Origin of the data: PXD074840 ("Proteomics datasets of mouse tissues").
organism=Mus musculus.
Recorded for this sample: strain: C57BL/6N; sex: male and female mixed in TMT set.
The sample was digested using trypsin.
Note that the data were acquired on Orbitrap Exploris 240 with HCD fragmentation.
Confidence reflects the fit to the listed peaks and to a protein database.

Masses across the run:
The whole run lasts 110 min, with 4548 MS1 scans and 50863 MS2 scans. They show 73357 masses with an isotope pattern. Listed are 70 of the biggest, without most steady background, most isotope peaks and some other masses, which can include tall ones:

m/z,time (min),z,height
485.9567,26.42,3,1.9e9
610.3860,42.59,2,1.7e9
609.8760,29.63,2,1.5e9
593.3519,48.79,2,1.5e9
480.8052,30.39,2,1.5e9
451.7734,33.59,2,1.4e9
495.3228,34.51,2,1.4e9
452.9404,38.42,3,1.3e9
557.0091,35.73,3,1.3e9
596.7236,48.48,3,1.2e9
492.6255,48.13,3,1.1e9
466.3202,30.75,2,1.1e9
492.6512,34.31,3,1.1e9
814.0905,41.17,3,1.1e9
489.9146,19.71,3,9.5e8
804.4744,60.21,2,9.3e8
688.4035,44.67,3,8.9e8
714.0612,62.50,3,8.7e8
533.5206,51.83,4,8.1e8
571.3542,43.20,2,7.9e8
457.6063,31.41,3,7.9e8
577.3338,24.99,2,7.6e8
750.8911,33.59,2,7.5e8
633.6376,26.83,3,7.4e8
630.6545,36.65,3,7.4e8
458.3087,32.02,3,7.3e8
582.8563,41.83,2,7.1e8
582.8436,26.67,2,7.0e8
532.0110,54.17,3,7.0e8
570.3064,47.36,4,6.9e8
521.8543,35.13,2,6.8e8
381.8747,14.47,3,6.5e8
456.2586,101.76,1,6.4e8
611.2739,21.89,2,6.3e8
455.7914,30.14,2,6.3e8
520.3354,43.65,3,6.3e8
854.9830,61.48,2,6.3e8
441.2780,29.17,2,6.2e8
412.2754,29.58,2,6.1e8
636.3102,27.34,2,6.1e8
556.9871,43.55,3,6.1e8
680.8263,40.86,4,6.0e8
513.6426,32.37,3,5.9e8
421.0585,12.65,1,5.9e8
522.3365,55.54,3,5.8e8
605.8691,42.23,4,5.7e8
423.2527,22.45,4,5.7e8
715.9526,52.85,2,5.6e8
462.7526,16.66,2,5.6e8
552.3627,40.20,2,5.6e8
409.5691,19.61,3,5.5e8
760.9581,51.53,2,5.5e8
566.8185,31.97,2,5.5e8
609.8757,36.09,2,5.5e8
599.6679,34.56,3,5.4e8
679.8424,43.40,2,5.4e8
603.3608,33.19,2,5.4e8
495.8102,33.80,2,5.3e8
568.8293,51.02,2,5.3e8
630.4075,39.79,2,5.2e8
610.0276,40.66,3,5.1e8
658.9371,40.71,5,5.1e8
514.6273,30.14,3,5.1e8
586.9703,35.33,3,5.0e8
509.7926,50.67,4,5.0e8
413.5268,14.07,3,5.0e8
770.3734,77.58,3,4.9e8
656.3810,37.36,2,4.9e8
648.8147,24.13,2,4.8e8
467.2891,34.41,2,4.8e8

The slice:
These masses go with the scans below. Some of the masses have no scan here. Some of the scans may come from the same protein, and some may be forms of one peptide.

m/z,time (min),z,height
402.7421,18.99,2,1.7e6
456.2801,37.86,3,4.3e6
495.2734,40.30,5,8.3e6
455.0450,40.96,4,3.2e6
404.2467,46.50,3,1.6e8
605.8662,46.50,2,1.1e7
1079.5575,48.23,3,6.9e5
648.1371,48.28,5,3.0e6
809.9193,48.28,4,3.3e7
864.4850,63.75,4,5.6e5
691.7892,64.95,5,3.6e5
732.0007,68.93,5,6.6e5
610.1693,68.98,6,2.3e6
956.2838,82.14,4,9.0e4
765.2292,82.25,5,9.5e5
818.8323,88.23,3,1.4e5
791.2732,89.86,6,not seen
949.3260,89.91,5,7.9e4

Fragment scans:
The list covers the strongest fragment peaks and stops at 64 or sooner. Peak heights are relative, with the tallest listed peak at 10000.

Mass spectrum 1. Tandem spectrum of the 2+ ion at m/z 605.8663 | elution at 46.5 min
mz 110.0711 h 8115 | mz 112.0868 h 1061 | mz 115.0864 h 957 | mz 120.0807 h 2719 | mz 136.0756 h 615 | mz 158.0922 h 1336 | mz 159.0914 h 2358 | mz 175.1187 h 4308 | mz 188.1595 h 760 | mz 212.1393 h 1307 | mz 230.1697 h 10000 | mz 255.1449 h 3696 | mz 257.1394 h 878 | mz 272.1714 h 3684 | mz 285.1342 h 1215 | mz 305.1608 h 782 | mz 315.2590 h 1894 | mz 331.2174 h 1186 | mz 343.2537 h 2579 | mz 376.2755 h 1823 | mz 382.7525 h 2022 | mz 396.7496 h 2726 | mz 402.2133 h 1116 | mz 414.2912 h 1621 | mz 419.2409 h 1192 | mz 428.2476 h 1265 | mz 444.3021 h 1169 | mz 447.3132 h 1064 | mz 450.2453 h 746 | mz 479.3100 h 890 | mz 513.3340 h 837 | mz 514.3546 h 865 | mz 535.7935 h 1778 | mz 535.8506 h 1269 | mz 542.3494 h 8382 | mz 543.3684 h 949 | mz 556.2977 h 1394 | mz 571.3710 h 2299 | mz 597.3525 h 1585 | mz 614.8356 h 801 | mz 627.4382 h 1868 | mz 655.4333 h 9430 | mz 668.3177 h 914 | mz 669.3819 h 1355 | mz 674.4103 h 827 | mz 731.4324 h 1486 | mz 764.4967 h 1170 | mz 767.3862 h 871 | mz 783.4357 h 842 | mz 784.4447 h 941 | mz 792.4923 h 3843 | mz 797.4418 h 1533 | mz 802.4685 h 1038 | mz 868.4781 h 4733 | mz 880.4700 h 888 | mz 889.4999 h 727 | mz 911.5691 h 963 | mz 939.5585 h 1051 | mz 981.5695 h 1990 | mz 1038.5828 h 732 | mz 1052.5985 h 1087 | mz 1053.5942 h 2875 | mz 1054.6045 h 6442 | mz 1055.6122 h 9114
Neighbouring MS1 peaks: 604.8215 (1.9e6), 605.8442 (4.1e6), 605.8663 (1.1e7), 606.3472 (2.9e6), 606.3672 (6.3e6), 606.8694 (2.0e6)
Peak identities: 230.1697 (tag ion); 655.4333 (b4); 542.3494 (b3); 110.0711 (imm(H)); 868.4781 (y7); 175.1187 (y1); 792.4923 (b5); 255.1449 (y2-NH3); 272.1714 (y2); 396.7496 (b5 2+); 120.0807 (imm(F)); 343.2537 (b1); 315.2590 (a1); 627.4382 (a4); 414.2912 (b2); 597.3525 (parent-NH3 2+); 797.4418 (y6); 556.2977 (y4); 669.3819 (y5); 158.0922 (y1-NH3); 285.1342 (HF internal); 419.2409 (y3); 764.4967 (a5); 402.2133 (y3-NH3); 112.0868 (imm(R-NH3)); 939.5585 (b6); 911.5691 (a6); 257.1394 (HF-CO internal); 514.3546 (a3); 450.2453 (AQIH internal)
Match: (tmt)-LAQIHFPR (secure, 99%)

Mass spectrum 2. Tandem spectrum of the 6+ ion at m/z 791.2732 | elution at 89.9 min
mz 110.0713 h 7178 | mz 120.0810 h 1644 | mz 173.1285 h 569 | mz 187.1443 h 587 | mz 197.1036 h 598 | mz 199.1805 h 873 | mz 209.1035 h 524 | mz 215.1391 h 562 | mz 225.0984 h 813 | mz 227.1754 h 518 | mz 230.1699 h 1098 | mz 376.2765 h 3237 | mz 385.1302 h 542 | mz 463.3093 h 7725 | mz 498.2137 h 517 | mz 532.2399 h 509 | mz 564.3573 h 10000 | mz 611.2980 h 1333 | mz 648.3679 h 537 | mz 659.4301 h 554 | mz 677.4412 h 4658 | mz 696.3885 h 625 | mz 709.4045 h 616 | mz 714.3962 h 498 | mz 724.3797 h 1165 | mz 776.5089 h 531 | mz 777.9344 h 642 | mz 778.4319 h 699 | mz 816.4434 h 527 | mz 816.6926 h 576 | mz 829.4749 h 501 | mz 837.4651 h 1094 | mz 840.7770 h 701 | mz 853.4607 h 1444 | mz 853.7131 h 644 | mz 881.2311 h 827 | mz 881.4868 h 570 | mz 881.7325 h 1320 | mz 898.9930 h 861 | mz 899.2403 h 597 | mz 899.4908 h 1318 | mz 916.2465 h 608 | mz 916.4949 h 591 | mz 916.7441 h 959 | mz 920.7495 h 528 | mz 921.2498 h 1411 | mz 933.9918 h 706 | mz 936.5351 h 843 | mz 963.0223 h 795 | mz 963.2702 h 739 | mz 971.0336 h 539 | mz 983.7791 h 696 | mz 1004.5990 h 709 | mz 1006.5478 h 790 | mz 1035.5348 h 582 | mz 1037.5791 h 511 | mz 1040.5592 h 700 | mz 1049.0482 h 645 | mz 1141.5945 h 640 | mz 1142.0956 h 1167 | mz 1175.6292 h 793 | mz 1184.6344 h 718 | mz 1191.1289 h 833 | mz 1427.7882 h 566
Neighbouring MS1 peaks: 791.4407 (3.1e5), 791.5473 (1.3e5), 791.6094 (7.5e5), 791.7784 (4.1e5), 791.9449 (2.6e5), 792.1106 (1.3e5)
Peak identities: 564.3573 (y3); 463.3093 (y2); 110.0713 (imm(H)); 677.4412 (y4); 376.2765 (y1); 120.0810 (imm(F)); 611.2980 (b5); 1142.0956 (b21 2+ 13C); 724.3797 (b6); 230.1699 (tag ion); 837.4651 (b7); 199.1805 (a2); 936.5351 (b8); 1191.1289 (b22 2+); 225.0984 (SH internal); 1141.5945 (b21 2+); 696.3885 (a6); 197.1036 (SH-CO internal); 187.1443 (TL-CO internal); 1427.7882 (b13-H2O); 215.1391 (TL internal); 659.4301 (y4-H2O); 385.1302 (SHC(cam) internal); 776.5089 (y5); 209.1035 (HA internal); 227.1754 (b2); 498.2137 (LSHC(cam) internal); 1037.5791 (b9); 532.2399 (PADFT internal); 714.3962 (b13-H2O 2+)
Match: LLSHC(cam)LLVTLASHHPADFTPAVHASLDK(tmt)FLASVSTVLTSK(tmt) (uncertain, 45%); else LLSHC(cam)LLVTLASHHPADFTPAVHASLDK(tmt)FIASVSTVLTSK(tmt) (uncertain, 45%)

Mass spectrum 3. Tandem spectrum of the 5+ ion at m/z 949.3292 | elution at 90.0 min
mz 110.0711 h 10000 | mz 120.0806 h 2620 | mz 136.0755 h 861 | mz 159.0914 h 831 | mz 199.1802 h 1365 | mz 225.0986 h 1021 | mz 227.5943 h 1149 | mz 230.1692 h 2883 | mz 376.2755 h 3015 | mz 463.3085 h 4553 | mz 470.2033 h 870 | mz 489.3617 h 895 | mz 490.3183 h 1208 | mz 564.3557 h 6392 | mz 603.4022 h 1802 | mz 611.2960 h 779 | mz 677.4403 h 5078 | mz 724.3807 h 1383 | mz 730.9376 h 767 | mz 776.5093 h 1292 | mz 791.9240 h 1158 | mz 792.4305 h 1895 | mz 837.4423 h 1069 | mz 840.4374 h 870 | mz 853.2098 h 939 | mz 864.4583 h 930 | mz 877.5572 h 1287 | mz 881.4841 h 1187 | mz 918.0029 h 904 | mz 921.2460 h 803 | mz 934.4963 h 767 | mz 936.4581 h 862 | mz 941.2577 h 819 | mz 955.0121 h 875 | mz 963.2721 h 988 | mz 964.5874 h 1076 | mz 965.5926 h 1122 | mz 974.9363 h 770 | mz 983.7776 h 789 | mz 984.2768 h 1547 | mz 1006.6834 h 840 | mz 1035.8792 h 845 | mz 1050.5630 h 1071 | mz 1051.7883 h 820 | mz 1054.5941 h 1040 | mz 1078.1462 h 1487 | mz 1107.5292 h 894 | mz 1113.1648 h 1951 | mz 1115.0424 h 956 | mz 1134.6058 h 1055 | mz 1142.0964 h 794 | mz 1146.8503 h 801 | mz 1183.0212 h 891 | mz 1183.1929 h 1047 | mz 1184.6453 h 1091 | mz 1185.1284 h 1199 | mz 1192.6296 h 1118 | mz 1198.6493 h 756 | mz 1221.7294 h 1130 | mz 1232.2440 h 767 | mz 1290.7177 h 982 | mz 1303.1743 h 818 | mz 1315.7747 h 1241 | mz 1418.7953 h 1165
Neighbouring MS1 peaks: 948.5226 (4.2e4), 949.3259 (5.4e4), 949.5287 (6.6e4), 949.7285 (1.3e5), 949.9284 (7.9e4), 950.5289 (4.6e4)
Peak identities: 110.0711 (imm(H)); 564.3557 (y3); 677.4403 (y4); 463.3085 (y2); 376.2755 (y1); 230.1692 (tag ion); 120.0806 (imm(F)); 1113.1648 (y17 2+); 792.4305 (b14 2+ 13C); 724.3807 (b6); 199.1802 (a2); 776.5093 (y5); 877.5572 (y6); 791.9240 (b14 2+); 1221.7294 (y10); 965.5926 (y7 13C); 964.5874 (y7); 225.0986 (SH internal); 1290.7177 (b12-H2O); 611.2960 (b5)
Match: LLSHC(cam)LLVTLASHHPADFTPAVHASLDK(tmt)FLASVSTVLTSK(tmt) (uncertain, 45%); else LLSHC(cam)LLVTLASHHPADFTPAVHASLDK(tmt)FIASVSTVLTSK(tmt) (uncertain, 45%)

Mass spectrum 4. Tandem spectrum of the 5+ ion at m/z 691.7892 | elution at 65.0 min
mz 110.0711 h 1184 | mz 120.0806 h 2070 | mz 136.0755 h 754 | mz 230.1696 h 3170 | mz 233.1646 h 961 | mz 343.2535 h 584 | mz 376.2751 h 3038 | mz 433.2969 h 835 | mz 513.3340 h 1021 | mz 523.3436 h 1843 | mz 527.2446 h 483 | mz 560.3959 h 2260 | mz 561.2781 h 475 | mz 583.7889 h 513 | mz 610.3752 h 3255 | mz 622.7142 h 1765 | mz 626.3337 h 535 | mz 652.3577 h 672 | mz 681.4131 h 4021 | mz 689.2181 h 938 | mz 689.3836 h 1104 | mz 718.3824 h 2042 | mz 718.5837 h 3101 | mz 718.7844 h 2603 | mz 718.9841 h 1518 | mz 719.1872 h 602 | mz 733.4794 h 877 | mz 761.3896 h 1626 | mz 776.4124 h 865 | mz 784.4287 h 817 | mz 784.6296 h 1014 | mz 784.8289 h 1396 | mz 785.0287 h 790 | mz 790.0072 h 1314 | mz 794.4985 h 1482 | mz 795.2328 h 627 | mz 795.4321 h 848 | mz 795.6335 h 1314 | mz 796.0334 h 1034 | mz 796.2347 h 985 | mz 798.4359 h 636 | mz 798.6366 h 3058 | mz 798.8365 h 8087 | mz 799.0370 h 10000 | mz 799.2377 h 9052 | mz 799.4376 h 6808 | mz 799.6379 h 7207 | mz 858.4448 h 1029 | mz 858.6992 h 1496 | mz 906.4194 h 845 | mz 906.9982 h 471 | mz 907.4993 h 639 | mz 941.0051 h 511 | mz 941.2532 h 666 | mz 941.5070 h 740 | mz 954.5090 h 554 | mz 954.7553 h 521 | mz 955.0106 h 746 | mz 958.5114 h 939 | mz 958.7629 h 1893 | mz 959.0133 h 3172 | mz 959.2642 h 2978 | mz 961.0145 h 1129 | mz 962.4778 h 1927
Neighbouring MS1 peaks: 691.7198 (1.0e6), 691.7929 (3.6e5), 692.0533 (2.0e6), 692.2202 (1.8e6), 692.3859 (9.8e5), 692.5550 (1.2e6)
Peak identities: 230.1696 (tag ion); 376.2751 (y1); 120.0806 (imm(F)); 962.4778 (b7); 790.0072 (y10 2+); 110.0711 (imm(H)); 513.3340 (y2); 776.4124 (b5); 343.2535 (b1)
Match: (tmt)-IFNN(deam)GADLSGITEENAPLK(tmt)LSQAVHK(tmt) (uncertain, 50%); else (tmt)-IFN(deam)NGADLSGITEENAPLK(tmt)LSQAVHK(tmt) (outside chance, 5%)

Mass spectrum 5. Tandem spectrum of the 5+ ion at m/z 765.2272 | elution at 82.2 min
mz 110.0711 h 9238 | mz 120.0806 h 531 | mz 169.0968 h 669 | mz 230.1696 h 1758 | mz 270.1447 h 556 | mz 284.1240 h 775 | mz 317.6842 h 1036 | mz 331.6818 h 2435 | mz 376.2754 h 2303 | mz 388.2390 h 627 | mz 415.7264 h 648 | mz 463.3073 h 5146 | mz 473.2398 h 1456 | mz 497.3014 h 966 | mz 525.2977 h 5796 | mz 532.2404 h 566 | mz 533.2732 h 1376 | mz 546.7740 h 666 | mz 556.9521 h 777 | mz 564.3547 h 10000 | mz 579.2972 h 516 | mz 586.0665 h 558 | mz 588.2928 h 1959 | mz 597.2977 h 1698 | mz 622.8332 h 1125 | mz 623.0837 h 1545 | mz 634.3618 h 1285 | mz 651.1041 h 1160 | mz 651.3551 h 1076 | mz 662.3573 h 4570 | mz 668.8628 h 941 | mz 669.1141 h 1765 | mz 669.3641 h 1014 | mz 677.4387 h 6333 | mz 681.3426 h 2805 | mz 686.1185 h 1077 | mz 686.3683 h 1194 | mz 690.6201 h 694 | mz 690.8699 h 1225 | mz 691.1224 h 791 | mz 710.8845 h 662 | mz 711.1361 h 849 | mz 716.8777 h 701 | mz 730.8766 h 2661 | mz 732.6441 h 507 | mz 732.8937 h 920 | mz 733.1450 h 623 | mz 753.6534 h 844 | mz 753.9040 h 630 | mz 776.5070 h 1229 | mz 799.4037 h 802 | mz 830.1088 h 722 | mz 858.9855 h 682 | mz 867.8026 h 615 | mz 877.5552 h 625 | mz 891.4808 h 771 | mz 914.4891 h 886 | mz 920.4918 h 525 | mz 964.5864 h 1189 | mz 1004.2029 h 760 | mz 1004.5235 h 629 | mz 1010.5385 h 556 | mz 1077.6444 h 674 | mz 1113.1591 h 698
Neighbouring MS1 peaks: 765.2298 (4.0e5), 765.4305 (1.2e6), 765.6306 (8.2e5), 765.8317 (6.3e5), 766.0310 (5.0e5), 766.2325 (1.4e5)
Peak identities: 564.3547 (y3); 110.0711 (imm(H)); 677.4387 (y4); 525.2977 (b3); 463.3073 (y2); 662.3573 (b4); 681.3426 (b11 2+); 730.8766 (b12 2+); 331.6818 (b4 2+); 376.2754 (y1); 588.2928 (b9-H2O 2+); 230.1696 (tag ion); 597.2977 (b9 2+); 473.2398 (b7 2+); 533.2732 (b13 3+); 634.3618 (a4); 776.5070 (y5); 964.5864 (y7); 497.3014 (a3); 799.4037 (b13 2+); 556.9521 (b14 3+); 284.1240 (PAD internal); 891.4808 (b21 3+); 830.1088 (b19 3+); 1113.1591 (y17 2+); 1077.6444 (y16 2+); 169.0968 (PA internal); 546.7740 (b8 2+); 415.7264 (b6 2+); 388.2390 (b2); 877.5552 (y6); 867.8026 (b20 3+); 532.2404 (PADFT internal); 270.1447 (TPA internal); 120.0806 (imm(F)); 920.4918 (b22 3+)
Match: (tmt)-ASHHPADFTPAVHASLDK(tmt)FLASVSTVLTSK(tmt) (uncertain, 50%); else (tmt)-ASHHPADFTPAVHASLDK(tmt)FIASVSTVLTSK(tmt) (uncertain, 50%)

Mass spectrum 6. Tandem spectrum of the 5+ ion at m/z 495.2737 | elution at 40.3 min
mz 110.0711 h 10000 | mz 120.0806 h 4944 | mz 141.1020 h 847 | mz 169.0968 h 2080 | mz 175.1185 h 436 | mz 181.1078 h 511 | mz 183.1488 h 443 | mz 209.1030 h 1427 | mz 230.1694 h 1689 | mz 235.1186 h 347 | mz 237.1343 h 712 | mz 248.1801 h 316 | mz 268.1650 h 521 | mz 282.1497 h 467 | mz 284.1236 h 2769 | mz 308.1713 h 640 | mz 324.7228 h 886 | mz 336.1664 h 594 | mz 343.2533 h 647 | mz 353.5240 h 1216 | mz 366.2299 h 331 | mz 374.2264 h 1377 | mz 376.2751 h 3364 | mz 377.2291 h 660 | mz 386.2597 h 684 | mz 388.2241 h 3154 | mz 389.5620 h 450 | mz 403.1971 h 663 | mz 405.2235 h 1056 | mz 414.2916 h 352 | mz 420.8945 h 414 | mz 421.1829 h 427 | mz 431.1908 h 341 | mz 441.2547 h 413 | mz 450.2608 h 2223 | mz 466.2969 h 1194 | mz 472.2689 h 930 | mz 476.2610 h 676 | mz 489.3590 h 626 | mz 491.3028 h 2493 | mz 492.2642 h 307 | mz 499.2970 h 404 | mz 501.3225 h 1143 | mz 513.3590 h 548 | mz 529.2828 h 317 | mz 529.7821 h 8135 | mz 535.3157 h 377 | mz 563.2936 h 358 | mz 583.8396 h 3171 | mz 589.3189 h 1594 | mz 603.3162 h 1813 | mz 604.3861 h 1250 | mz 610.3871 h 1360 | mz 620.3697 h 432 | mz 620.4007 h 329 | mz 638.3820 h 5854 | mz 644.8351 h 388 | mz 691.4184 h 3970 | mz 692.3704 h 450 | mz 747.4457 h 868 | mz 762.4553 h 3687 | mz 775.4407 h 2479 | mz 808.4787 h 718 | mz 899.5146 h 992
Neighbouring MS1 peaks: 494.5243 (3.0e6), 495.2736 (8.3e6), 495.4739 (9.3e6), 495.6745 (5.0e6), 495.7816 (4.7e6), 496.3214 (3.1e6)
Peak identities: 110.0711 (imm(H)); 529.7821 (b8 2+); 638.3820 (b4); 120.0806 (imm(F)); 691.4184 (y4); 762.4553 (y5); 376.2751 (y1); 583.8396 (y9 2+); 388.2241 (b5 2+); 284.1236 (PAD internal); 491.3028 (y2); 775.4407 (b5); 450.2608 (y6 2+); 169.0968 (PA internal); 603.3162 (b9 2+); 230.1694 (tag ion); 209.1030 (HA internal); 610.3871 (a4); 604.3861 (y3); 353.5240 (b8 3+); 501.3225 (b3); 405.2235 (PAVH internal); 899.5146 (y6); 472.2689 (b7 2+); 747.4457 (a5); 141.1020 (PA-CO internal); 237.1343 (VH internal); 476.2610 (PAVHA internal); 343.2533 (b1); 308.1713 (AVH internal); 268.1650 (PAV internal); 181.1078 (HA-CO internal); 389.5620 (y9 3+); 620.3697 (b4-H2O); 421.1829 (HPAD internal); 441.2547 (y6-H2O 2+); 644.8351 (b10-H2O 2+); 535.3157 (y8 2+); 563.2936 (PAVHAS internal); 414.2916 (b2); 235.1186 (HP internal); 431.1908 (PADF internal); 492.2642 (b12 3+)
Match: (tmt)-LASHHPADFTPAVHASLDK(tmt) (secure, 99%)

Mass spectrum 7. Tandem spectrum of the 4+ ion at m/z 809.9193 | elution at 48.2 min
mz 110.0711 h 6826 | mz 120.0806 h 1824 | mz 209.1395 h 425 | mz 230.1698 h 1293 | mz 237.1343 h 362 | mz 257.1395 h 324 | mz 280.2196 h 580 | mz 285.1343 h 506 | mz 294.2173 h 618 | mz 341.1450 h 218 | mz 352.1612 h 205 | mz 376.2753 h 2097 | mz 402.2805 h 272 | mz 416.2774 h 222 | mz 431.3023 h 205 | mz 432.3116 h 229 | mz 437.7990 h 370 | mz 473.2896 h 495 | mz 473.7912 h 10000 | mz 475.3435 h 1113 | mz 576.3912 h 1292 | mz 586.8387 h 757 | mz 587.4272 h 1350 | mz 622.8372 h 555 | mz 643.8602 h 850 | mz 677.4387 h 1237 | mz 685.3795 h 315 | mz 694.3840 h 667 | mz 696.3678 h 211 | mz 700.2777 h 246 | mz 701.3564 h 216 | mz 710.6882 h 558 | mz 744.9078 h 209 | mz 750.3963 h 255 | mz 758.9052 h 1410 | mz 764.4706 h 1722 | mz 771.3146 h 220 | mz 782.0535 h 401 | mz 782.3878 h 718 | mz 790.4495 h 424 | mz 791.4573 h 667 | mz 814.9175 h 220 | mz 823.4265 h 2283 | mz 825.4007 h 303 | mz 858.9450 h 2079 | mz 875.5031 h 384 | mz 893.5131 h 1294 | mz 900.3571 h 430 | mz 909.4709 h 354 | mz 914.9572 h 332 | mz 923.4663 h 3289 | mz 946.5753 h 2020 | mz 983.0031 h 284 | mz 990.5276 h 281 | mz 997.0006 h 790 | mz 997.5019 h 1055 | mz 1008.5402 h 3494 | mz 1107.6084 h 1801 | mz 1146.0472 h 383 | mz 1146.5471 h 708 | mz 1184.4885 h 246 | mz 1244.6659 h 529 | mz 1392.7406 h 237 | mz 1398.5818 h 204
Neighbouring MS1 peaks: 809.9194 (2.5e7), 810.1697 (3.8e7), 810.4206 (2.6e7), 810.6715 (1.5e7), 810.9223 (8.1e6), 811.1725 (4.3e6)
Peak identities: 473.7912 (b4 2+); 110.0711 (imm(H)); 1008.5402 (y7); 923.4663 (b12 2+); 823.4265 (b10 2+); 376.2753 (y1); 858.9450 (b11 2+); 946.5753 (b4); 120.0806 (imm(F)); 1107.6084 (y8); 764.4706 (y5); 758.9052 (b9 2+); 587.4272 (b1); 893.5131 (y6); 230.1698 (tag ion); 576.3912 (y3); 677.4387 (y4); 475.3435 (y2); 997.5019 (b13 2+ 13C); 643.8602 (b7 2+); 997.0006 (b13 2+); 586.8387 (b6 2+); 782.3878 (b16 3+ 13C); 1146.5471 (y18 2+ 13C); 694.3840 (b8 2+); 294.2173 (b1 2+); 710.6882 (b14 3+); 622.8372 (y9 2+); 1244.6659 (y9); 285.1343 (FH internal); 209.1395 (HV-CO internal); 782.0535 (b16 3+); 875.5031 (y6-H2O); 1146.0472 (y18 2+); 237.1343 (HV internal); 914.9572 (b12-NH3 2+); 257.1395 (FH-CO internal); 685.3795 (b8-H2O 2+); 990.5276 (y7-H2O); 750.3963 (b9-NH3 2+); 700.2777 (PENTEE internal); 416.2774 (b3 2+); 814.9175 (b10-NH3 2+); 341.1450 (PEN internal); 696.3678 (y10 2+); 352.1612 (HVD internal)
Match: (tmt)-K(tmt)PFDPENTEEAEFHVDESTTVK(tmt) (secure, 99%)

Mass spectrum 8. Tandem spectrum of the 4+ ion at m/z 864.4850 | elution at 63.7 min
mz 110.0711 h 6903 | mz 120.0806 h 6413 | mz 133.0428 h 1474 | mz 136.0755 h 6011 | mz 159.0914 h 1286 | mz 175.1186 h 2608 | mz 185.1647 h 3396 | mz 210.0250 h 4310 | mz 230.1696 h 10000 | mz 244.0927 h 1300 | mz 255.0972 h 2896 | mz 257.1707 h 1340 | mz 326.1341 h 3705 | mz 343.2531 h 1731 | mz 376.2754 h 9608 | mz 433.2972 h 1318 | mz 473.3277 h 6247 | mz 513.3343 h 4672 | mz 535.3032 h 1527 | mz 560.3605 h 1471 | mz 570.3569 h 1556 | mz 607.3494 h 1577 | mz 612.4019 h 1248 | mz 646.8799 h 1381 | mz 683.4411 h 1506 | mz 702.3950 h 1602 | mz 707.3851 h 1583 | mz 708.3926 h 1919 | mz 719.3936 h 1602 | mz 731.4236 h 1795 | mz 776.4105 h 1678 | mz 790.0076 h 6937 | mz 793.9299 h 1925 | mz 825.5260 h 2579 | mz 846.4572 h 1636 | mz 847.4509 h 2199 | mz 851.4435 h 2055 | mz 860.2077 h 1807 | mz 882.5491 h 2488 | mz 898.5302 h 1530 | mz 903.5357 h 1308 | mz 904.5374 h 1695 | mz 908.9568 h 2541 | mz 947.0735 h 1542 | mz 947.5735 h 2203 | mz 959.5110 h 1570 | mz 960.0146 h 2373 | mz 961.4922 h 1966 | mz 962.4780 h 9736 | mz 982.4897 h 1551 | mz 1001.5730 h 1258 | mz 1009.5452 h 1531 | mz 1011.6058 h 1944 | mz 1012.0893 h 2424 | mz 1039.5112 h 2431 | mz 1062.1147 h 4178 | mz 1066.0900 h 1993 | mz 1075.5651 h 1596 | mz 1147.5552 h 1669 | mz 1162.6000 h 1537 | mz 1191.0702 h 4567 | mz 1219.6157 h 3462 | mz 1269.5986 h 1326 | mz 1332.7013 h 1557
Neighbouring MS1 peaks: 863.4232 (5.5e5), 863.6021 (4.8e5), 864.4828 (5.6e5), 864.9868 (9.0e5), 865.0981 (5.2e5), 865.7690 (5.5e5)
Peak identities: 230.1696 (tag ion); 962.4780 (b7); 376.2754 (y1); 790.0076 (y10 2+); 110.0711 (imm(H)); 120.0806 (imm(F)); 513.3343 (y2); 1062.1147 (y15 2+); 1219.6157 (b10); 825.5260 (y11 2+); 882.5491 (y12 2+); 947.5735 (y13 2+ 13C); 847.4509 (b6); 1011.6058 (y7); 343.2531 (b1); 776.4105 (b5); 719.3936 (b4); 1075.5651 (b8); 1332.7013 (b11); 947.0735 (y13 2+); 1162.6000 (b9); 898.5302 (y6); 683.4411 (y4); 257.1707 (y2 2+); 244.0927 (EN internal); 612.4019 (y3)
Match: (tmt)-IFNN(deam)GADLSGITEENAPLK(tmt)LSQAVHK(tmt) (probable, 85%); else (tmt)-IFN(deam)NGADLSGITEENAPLK(tmt)LSQAVHK(tmt) (outside chance, 10%)

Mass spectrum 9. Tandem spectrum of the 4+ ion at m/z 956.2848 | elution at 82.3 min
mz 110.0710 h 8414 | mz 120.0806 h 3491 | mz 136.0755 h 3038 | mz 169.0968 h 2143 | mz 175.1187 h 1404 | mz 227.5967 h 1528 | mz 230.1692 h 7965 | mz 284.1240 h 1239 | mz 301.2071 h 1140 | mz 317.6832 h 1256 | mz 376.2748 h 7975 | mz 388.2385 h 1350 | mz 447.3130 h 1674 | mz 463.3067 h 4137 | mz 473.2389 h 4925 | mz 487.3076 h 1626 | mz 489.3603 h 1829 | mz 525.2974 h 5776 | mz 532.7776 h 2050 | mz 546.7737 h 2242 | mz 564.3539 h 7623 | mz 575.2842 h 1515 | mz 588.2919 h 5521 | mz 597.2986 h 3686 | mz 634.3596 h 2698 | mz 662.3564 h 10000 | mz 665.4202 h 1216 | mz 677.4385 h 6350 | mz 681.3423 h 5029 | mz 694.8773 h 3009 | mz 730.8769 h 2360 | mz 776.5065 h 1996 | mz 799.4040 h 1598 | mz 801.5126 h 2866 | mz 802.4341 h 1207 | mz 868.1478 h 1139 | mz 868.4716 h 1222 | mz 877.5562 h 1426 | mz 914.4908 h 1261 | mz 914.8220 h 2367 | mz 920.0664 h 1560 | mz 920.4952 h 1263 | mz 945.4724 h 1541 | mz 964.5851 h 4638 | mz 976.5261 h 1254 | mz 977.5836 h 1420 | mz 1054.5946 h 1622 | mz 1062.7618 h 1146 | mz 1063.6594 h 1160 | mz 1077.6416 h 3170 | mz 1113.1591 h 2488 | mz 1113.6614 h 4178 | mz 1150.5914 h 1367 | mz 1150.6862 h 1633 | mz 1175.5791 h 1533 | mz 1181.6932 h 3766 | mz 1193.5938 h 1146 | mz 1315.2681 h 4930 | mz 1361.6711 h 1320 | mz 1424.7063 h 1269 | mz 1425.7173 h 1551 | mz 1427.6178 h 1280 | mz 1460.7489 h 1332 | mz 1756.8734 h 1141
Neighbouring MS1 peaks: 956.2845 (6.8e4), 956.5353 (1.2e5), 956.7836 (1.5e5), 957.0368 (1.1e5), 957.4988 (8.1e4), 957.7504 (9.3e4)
Peak identities: 662.3564 (b4); 110.0710 (imm(H)); 376.2748 (y1); 230.1692 (tag ion); 564.3539 (y3); 677.4385 (y4); 525.2974 (b3); 588.2919 (b9-H2O 2+); 681.3423 (b11 2+); 1315.2681 (y21 2+); 473.2389 (b7 2+); 964.5851 (y7); 1113.6614 (y17 2+ 13C); 463.3067 (y2); 1181.6932 (y18 2+); 597.2986 (b9 2+); 120.0806 (imm(F)); 1077.6416 (y16 2+); 634.3596 (a4); 1113.1591 (y17 2+); 730.8769 (b12 2+); 546.7737 (b8 2+); 169.0968 (PA internal); 776.5065 (y5); 1150.6862 (y9); 799.4040 (b13 2+); 920.0664 (y13 2+); 945.4724 (b7); 1175.5791 (b9-H2O); 877.5562 (y6); 977.5836 (y14 2+); 388.2385 (b2); 1460.7489 (b12); 1361.6711 (b11); 920.4952 (b22 3+); 284.1240 (PAD internal); 1063.6594 (y8); 1193.5938 (b9); 301.2071 (b1)
Match: (tmt)-ASHHPADFTPAVHASLDK(tmt)FLASVSTVLTSK(tmt) (uncertain, 50%); else (tmt)-ASHHPADFTPAVHASLDK(tmt)FIASVSTVLTSK(tmt) (uncertain, 50%)

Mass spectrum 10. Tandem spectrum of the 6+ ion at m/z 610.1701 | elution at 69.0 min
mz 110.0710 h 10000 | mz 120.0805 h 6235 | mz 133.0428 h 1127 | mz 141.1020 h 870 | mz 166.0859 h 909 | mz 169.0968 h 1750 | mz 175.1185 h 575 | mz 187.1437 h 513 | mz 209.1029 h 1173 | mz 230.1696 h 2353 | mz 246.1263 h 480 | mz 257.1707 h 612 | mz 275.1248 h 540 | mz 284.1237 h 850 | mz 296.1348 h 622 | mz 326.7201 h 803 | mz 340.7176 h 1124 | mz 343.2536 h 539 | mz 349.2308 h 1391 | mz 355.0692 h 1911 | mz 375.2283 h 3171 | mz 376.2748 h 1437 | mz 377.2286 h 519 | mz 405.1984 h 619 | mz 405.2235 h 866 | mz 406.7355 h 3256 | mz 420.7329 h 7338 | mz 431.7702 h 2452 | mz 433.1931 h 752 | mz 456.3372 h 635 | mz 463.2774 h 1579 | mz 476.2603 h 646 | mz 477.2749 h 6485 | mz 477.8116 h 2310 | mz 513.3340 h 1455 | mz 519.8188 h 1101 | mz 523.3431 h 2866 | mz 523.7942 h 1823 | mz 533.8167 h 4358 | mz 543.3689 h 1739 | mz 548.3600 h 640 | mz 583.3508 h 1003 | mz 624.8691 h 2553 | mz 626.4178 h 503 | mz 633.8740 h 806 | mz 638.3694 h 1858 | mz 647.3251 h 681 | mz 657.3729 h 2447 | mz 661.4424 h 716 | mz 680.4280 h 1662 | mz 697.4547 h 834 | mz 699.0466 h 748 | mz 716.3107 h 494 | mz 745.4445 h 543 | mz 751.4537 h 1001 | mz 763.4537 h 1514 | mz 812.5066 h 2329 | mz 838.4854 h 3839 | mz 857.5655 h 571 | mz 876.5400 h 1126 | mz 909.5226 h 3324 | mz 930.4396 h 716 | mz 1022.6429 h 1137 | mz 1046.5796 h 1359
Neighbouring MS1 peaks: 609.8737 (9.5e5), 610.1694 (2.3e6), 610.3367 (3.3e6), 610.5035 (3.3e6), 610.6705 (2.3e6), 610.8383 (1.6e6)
Peak identities: 110.0710 (imm(H)); 420.7329 (b5 2+); 477.2749 (b6 2+); 120.0805 (imm(F)); 533.8167 (b7 2+); 838.4854 (y5); 909.5226 (y6); 523.3431 (y2); 624.8691 (b9-H2O 2+); 657.3729 (y10 2+); 230.1696 (tag ion); 638.3694 (y3); 523.7942 (y7 2+); 169.0968 (PA internal); 543.3689 (b3); 680.4280 (b4); 1046.5796 (y7); 209.1029 (HA internal); 133.0428 (imm(C(cam))); 340.7176 (b4 2+); 583.3508 (b8 2+); 751.4537 (y4); 166.0859 (y1); 141.1020 (PA-CO internal); 405.2235 (PAVH internal); 284.1237 (PAD internal); 633.8740 (b9 2+); 433.1931 (ASHH internal); 699.0466 (b17 3+); 476.2603 (PAVHA internal); 456.3372 (b2); 296.1348 (ASH internal); 275.1248 (HH internal); 343.2536 (b1)
Match: (tmt)-LLSHC(cam)LLVTLASHHPADFTPAVHASLDK(tmt)F (secure, 99%)

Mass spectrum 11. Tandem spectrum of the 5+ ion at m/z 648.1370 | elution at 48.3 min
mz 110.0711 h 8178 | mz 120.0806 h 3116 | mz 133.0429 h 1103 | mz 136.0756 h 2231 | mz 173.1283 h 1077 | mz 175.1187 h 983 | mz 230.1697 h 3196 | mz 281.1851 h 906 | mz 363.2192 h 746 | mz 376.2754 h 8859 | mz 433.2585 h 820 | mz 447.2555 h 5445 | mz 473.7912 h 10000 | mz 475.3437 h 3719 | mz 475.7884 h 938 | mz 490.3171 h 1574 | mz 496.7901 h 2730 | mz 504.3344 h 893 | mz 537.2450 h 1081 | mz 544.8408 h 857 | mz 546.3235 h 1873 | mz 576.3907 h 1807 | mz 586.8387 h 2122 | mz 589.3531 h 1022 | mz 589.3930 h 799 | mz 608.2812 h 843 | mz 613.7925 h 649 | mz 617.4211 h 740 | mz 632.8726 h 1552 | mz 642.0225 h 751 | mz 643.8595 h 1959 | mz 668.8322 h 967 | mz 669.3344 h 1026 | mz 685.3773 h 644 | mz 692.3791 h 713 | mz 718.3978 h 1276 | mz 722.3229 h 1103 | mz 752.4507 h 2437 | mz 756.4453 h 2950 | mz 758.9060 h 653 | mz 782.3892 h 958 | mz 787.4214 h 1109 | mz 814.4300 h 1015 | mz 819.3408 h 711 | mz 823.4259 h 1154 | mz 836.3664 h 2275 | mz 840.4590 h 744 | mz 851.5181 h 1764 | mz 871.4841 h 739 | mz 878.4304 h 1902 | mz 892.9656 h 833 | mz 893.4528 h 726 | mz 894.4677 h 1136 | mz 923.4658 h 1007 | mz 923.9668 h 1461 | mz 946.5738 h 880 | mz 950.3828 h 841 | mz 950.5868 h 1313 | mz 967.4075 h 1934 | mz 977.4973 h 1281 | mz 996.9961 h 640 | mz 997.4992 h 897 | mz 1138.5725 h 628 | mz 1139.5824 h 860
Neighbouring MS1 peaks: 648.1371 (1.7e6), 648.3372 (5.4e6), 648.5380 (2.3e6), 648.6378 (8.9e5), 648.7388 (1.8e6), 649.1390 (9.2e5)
The same neutral mass as scan 7, at another charge and at about the same time. The peaks in common include that scan's b7 2+, b9 2+, b10 2+, b12 2+, b13 2+, y1, y2 and y3.
Peak identities: 473.7912 (b4 2+); 376.2754 (y1); 110.0711 (imm(H)); 447.2555 (y6 2+); 475.3437 (y2); 230.1697 (tag ion); 120.0806 (imm(F)); 586.8387 (b6 2+); 643.8595 (b7 2+); 576.3907 (y3); 923.9668 (b12 2+ 13C); 823.4259 (b10 2+); 923.4658 (b12 2+); 997.4992 (b13 2+ 13C); 946.5738 (b4); 758.9060 (b9 2+); 685.3773 (b8-H2O 2+); 996.9961 (b13 2+)
Match: (tmt)-K(tmt)PFDPENTEEAEFHVDESTTVK(tmt) (secure, 99%)
Further peaks fit a co-eluting peptide: (tmt)-QIGVEHVVVYVNK(tmt)/3 at m/z 648.06, with 490.3171 (y2); 752.4507 (y4); 756.4453 (b5); 851.5181 (y5); 950.5868 (y6)

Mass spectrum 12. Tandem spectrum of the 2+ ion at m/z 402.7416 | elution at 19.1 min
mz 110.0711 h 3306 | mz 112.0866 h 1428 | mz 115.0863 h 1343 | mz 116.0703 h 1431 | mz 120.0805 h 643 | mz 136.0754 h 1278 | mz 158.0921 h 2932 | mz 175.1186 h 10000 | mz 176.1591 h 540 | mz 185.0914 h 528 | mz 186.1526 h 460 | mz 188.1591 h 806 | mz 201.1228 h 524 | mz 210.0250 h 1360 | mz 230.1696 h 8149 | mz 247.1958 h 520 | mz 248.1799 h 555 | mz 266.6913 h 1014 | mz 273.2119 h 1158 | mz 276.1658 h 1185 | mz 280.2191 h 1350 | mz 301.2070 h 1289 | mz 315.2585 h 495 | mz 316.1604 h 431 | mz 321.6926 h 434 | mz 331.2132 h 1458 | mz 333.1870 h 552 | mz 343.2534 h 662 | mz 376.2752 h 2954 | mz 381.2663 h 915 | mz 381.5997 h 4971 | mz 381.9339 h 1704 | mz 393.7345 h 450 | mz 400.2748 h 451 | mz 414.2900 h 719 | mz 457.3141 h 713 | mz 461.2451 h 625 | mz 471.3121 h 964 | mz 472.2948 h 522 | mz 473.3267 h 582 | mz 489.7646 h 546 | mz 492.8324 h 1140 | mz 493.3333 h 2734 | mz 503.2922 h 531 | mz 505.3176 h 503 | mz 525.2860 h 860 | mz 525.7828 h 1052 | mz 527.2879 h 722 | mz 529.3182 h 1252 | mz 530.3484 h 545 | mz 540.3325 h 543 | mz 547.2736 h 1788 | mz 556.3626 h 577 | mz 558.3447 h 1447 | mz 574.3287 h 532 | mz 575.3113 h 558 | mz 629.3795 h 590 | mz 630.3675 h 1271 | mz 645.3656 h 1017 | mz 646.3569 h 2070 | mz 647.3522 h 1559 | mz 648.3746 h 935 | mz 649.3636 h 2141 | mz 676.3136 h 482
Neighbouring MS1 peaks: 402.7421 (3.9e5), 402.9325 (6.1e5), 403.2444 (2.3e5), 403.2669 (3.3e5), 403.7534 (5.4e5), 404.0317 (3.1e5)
Peak identities: -
Match: unknown

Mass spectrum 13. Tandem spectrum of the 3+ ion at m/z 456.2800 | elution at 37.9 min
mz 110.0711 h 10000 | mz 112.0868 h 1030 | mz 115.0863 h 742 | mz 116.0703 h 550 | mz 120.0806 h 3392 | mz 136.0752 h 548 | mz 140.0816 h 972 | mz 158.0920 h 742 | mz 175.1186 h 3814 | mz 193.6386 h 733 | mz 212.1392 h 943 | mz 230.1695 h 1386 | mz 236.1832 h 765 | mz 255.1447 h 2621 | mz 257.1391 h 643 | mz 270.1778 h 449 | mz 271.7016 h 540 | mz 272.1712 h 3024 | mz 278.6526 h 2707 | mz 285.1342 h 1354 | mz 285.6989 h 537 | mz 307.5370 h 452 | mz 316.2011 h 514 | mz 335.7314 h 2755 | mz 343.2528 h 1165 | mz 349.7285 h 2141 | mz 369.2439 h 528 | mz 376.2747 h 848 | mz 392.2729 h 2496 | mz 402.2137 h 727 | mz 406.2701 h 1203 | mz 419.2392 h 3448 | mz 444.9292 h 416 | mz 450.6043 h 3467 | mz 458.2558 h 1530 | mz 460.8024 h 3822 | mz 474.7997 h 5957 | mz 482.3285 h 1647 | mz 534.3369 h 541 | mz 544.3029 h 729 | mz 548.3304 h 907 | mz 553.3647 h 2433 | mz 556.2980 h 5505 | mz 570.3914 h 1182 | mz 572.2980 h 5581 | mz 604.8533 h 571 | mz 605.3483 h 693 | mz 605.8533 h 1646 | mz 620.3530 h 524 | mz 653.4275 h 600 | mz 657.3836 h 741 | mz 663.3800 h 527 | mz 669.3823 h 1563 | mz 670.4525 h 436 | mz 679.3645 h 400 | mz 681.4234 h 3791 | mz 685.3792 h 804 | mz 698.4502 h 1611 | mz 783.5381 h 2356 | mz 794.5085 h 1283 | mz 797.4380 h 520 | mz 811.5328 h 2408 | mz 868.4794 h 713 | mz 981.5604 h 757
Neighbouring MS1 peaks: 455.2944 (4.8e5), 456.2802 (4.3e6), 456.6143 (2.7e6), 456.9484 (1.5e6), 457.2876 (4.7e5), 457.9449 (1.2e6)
Compared with scan 1, this peptide measures about 156.10 Da heavier. The peaks in common include scan 1's y1, y2, y3, y4, y5, y6 and y7. Moved by the same mass, divided by the ion's charge: scan 1's b2 to 570.3914 (b3 here), b3 to 698.4502 (b4 here), b4 to 811.5328 (b5 here), b5 2+ to 474.7997 (b6 2+ here).
Peak identities: 110.0711 (imm(H)); 474.7997 (b6 2+); 556.2980 (y4); 175.1186 (y1); 681.4234 (b4-NH3); 450.6043 (parent-NH3 3+); 419.2392 (y3); 120.0806 (imm(F)); 272.1712 (y2); 278.6526 (y4 2+); 255.1447 (y2-NH3); 553.3647 (b3-NH3); 811.5328 (b5); 783.5381 (a5); 349.7285 (b4 2+); 482.3285 (b2-NH3); 698.4502 (b4); 669.3823 (y5); 230.1695 (tag ion); 285.1342 (HF internal); 794.5085 (b5-NH3); 406.2701 (b5 2+); 570.3914 (b3); 112.0868 (imm(R-NH3)); 548.3304 (b7 2+); 981.5604 (y8); 158.0920 (y1-NH3); 193.6386 (b1 2+); 402.2137 (y3-NH3); 868.4794 (y7); 257.1391 (HF-CO internal); 285.6989 (b3 2+); 797.4380 (y6); 670.4525 (a4)
Match: (tmt)-RLAQIHFPR (secure, 99%)

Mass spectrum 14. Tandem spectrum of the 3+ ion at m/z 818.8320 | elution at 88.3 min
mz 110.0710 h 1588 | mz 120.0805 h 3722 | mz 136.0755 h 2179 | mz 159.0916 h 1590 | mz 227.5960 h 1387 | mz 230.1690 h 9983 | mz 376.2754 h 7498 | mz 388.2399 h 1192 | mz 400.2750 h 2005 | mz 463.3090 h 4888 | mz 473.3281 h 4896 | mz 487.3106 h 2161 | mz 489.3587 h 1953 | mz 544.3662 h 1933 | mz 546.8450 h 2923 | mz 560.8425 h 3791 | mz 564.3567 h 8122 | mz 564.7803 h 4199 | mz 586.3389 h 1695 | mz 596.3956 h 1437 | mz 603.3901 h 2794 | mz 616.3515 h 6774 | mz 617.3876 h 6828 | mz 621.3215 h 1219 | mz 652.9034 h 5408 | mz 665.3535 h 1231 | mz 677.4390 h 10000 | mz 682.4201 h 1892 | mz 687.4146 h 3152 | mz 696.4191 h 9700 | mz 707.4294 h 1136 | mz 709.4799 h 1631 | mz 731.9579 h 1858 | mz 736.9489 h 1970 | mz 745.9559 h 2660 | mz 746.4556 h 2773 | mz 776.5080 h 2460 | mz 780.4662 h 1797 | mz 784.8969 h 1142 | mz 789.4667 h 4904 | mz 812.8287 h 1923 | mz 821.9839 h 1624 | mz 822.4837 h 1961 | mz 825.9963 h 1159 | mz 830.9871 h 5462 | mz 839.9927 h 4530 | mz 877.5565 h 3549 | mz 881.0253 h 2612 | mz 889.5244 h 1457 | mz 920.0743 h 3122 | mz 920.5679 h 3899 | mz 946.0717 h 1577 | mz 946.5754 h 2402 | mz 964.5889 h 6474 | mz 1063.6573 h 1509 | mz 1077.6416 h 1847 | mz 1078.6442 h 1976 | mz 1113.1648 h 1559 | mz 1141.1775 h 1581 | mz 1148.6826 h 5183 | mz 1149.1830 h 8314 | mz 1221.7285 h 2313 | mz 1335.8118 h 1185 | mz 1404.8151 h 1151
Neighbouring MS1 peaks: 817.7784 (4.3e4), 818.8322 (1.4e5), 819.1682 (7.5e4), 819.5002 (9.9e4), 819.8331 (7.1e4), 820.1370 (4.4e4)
Peak identities: 677.4390 (y4); 230.1690 (tag ion); 696.4191 (b9 2+); 564.3567 (y3); 376.2754 (y1); 617.3876 (b7 2+); 616.3515 (b4); 964.5889 (y7); 830.9871 (b12-H2O 2+); 652.9034 (b8 2+); 789.4667 (b11 2+); 473.3281 (a3); 463.3090 (y2); 839.9927 (b12 2+); 920.5679 (y13 2+ 13C); 560.8425 (b6 2+); 120.0805 (imm(F)); 877.5565 (y6); 687.4146 (b9-H2O 2+); 920.0743 (y13 2+); 746.4556 (b10 2+ 13C); 745.9559 (b10 2+); 776.5080 (y5); 946.5754 (y7-H2O); 1221.7285 (y10); 487.3106 (b5 2+); 736.9489 (b10-H2O 2+); 812.8287 (parent-H2O 3+); 1077.6416 (y16 2+); 780.4662 (b11-H2O 2+); 946.0717 (b14 2+); 1063.6573 (y8); 889.5244 (b13 2+); 388.2399 (b2)
Match: (tmt)-ASLDK(tmt)FLASVSTVLTSK(tmt) (uncertain, 50%); else (tmt)-ASLDK(tmt)FIASVSTVLTSK(tmt) (uncertain, 50%)

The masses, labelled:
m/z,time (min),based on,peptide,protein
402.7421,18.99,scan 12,unassigned,-
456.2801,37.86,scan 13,(tmt)-RLAQIHFPR,Serpina1a (or a close relative)
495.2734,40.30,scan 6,(tmt)-LASHHPADFTPAVHASLDK(tmt),Hba (or a close relative)
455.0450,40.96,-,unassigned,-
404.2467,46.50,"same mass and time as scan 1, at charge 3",(tmt)-LAQIHFPR,Serpina1a (or a close relative)
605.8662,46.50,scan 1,(tmt)-LAQIHFPR,Serpina1a (or a close relative)
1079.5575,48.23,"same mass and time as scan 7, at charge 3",(tmt)-K(tmt)PFDPENTEEAEFHVDESTTVK(tmt),Serpina1a (or a close relative)
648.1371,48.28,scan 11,(tmt)-K(tmt)PFDPENTEEAEFHVDESTTVK(tmt),Serpina1a (or a close relative)
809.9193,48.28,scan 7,(tmt)-K(tmt)PFDPENTEEAEFHVDESTTVK(tmt),Serpina1a (or a close relative)
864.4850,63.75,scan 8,(tmt)-IFNN(deam)GADLSGITEENAPLK(tmt)LSQAVHK(tmt) (site uncertain),Serpina1a (or a close relative)
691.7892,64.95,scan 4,(tmt)-IFNN(deam)GADLSGITEENAPLK(tmt)LSQAVHK(tmt) (uncertain),"Serpina1a (or a close relative), if the peptide is right"
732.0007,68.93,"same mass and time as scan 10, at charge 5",(tmt)-LLSHC(cam)LLVTLASHHPADFTPAVHASLDK(tmt)F,Hba (or a close relative)
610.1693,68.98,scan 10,(tmt)-LLSHC(cam)LLVTLASHHPADFTPAVHASLDK(tmt)F,Hba (or a close relative)
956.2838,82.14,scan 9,(tmt)-ASHHPADFTPAVHASLDK(tmt)FLASVSTVLTSK(tmt) (I or L uncertain),Hba (or a close relative)
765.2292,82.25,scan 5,(tmt)-ASHHPADFTPAVHASLDK(tmt)FLASVSTVLTSK(tmt) (I or L uncertain),Hba (or a close relative)
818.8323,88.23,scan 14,(tmt)-ASLDK(tmt)FLASVSTVLTSK(tmt) (I or L uncertain),Hba (or a close relative)
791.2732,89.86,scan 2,LLSHC(cam)LLVTLASHHPADFTPAVHASLDK(tmt)FLASVSTVLTSK(tmt) (I or L uncertain),Hba (or a close relative)
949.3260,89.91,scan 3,LLSHC(cam)LLVTLASHHPADFTPAVHASLDK(tmt)FLASVSTVLTSK(tmt) (I or L uncertain),Hba (or a close relative)

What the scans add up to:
- Scans 1, 7, 8, 11 and 13: 4 peptides of Alpha-1-antitrypsin 1-1 (Serpina1a, P07758). These scans cover residues 214-235, 300-308 and 329-354 of its 413 residues. Each could also come from a close relative. Scan 4 may belong here too.
- Scans 2, 3, 5, 6, 9, 10 and 14: 5 peptides of Hemoglobin subunit alpha (Hba, P01942). These scans cover residues 101-140 of its 142 residues.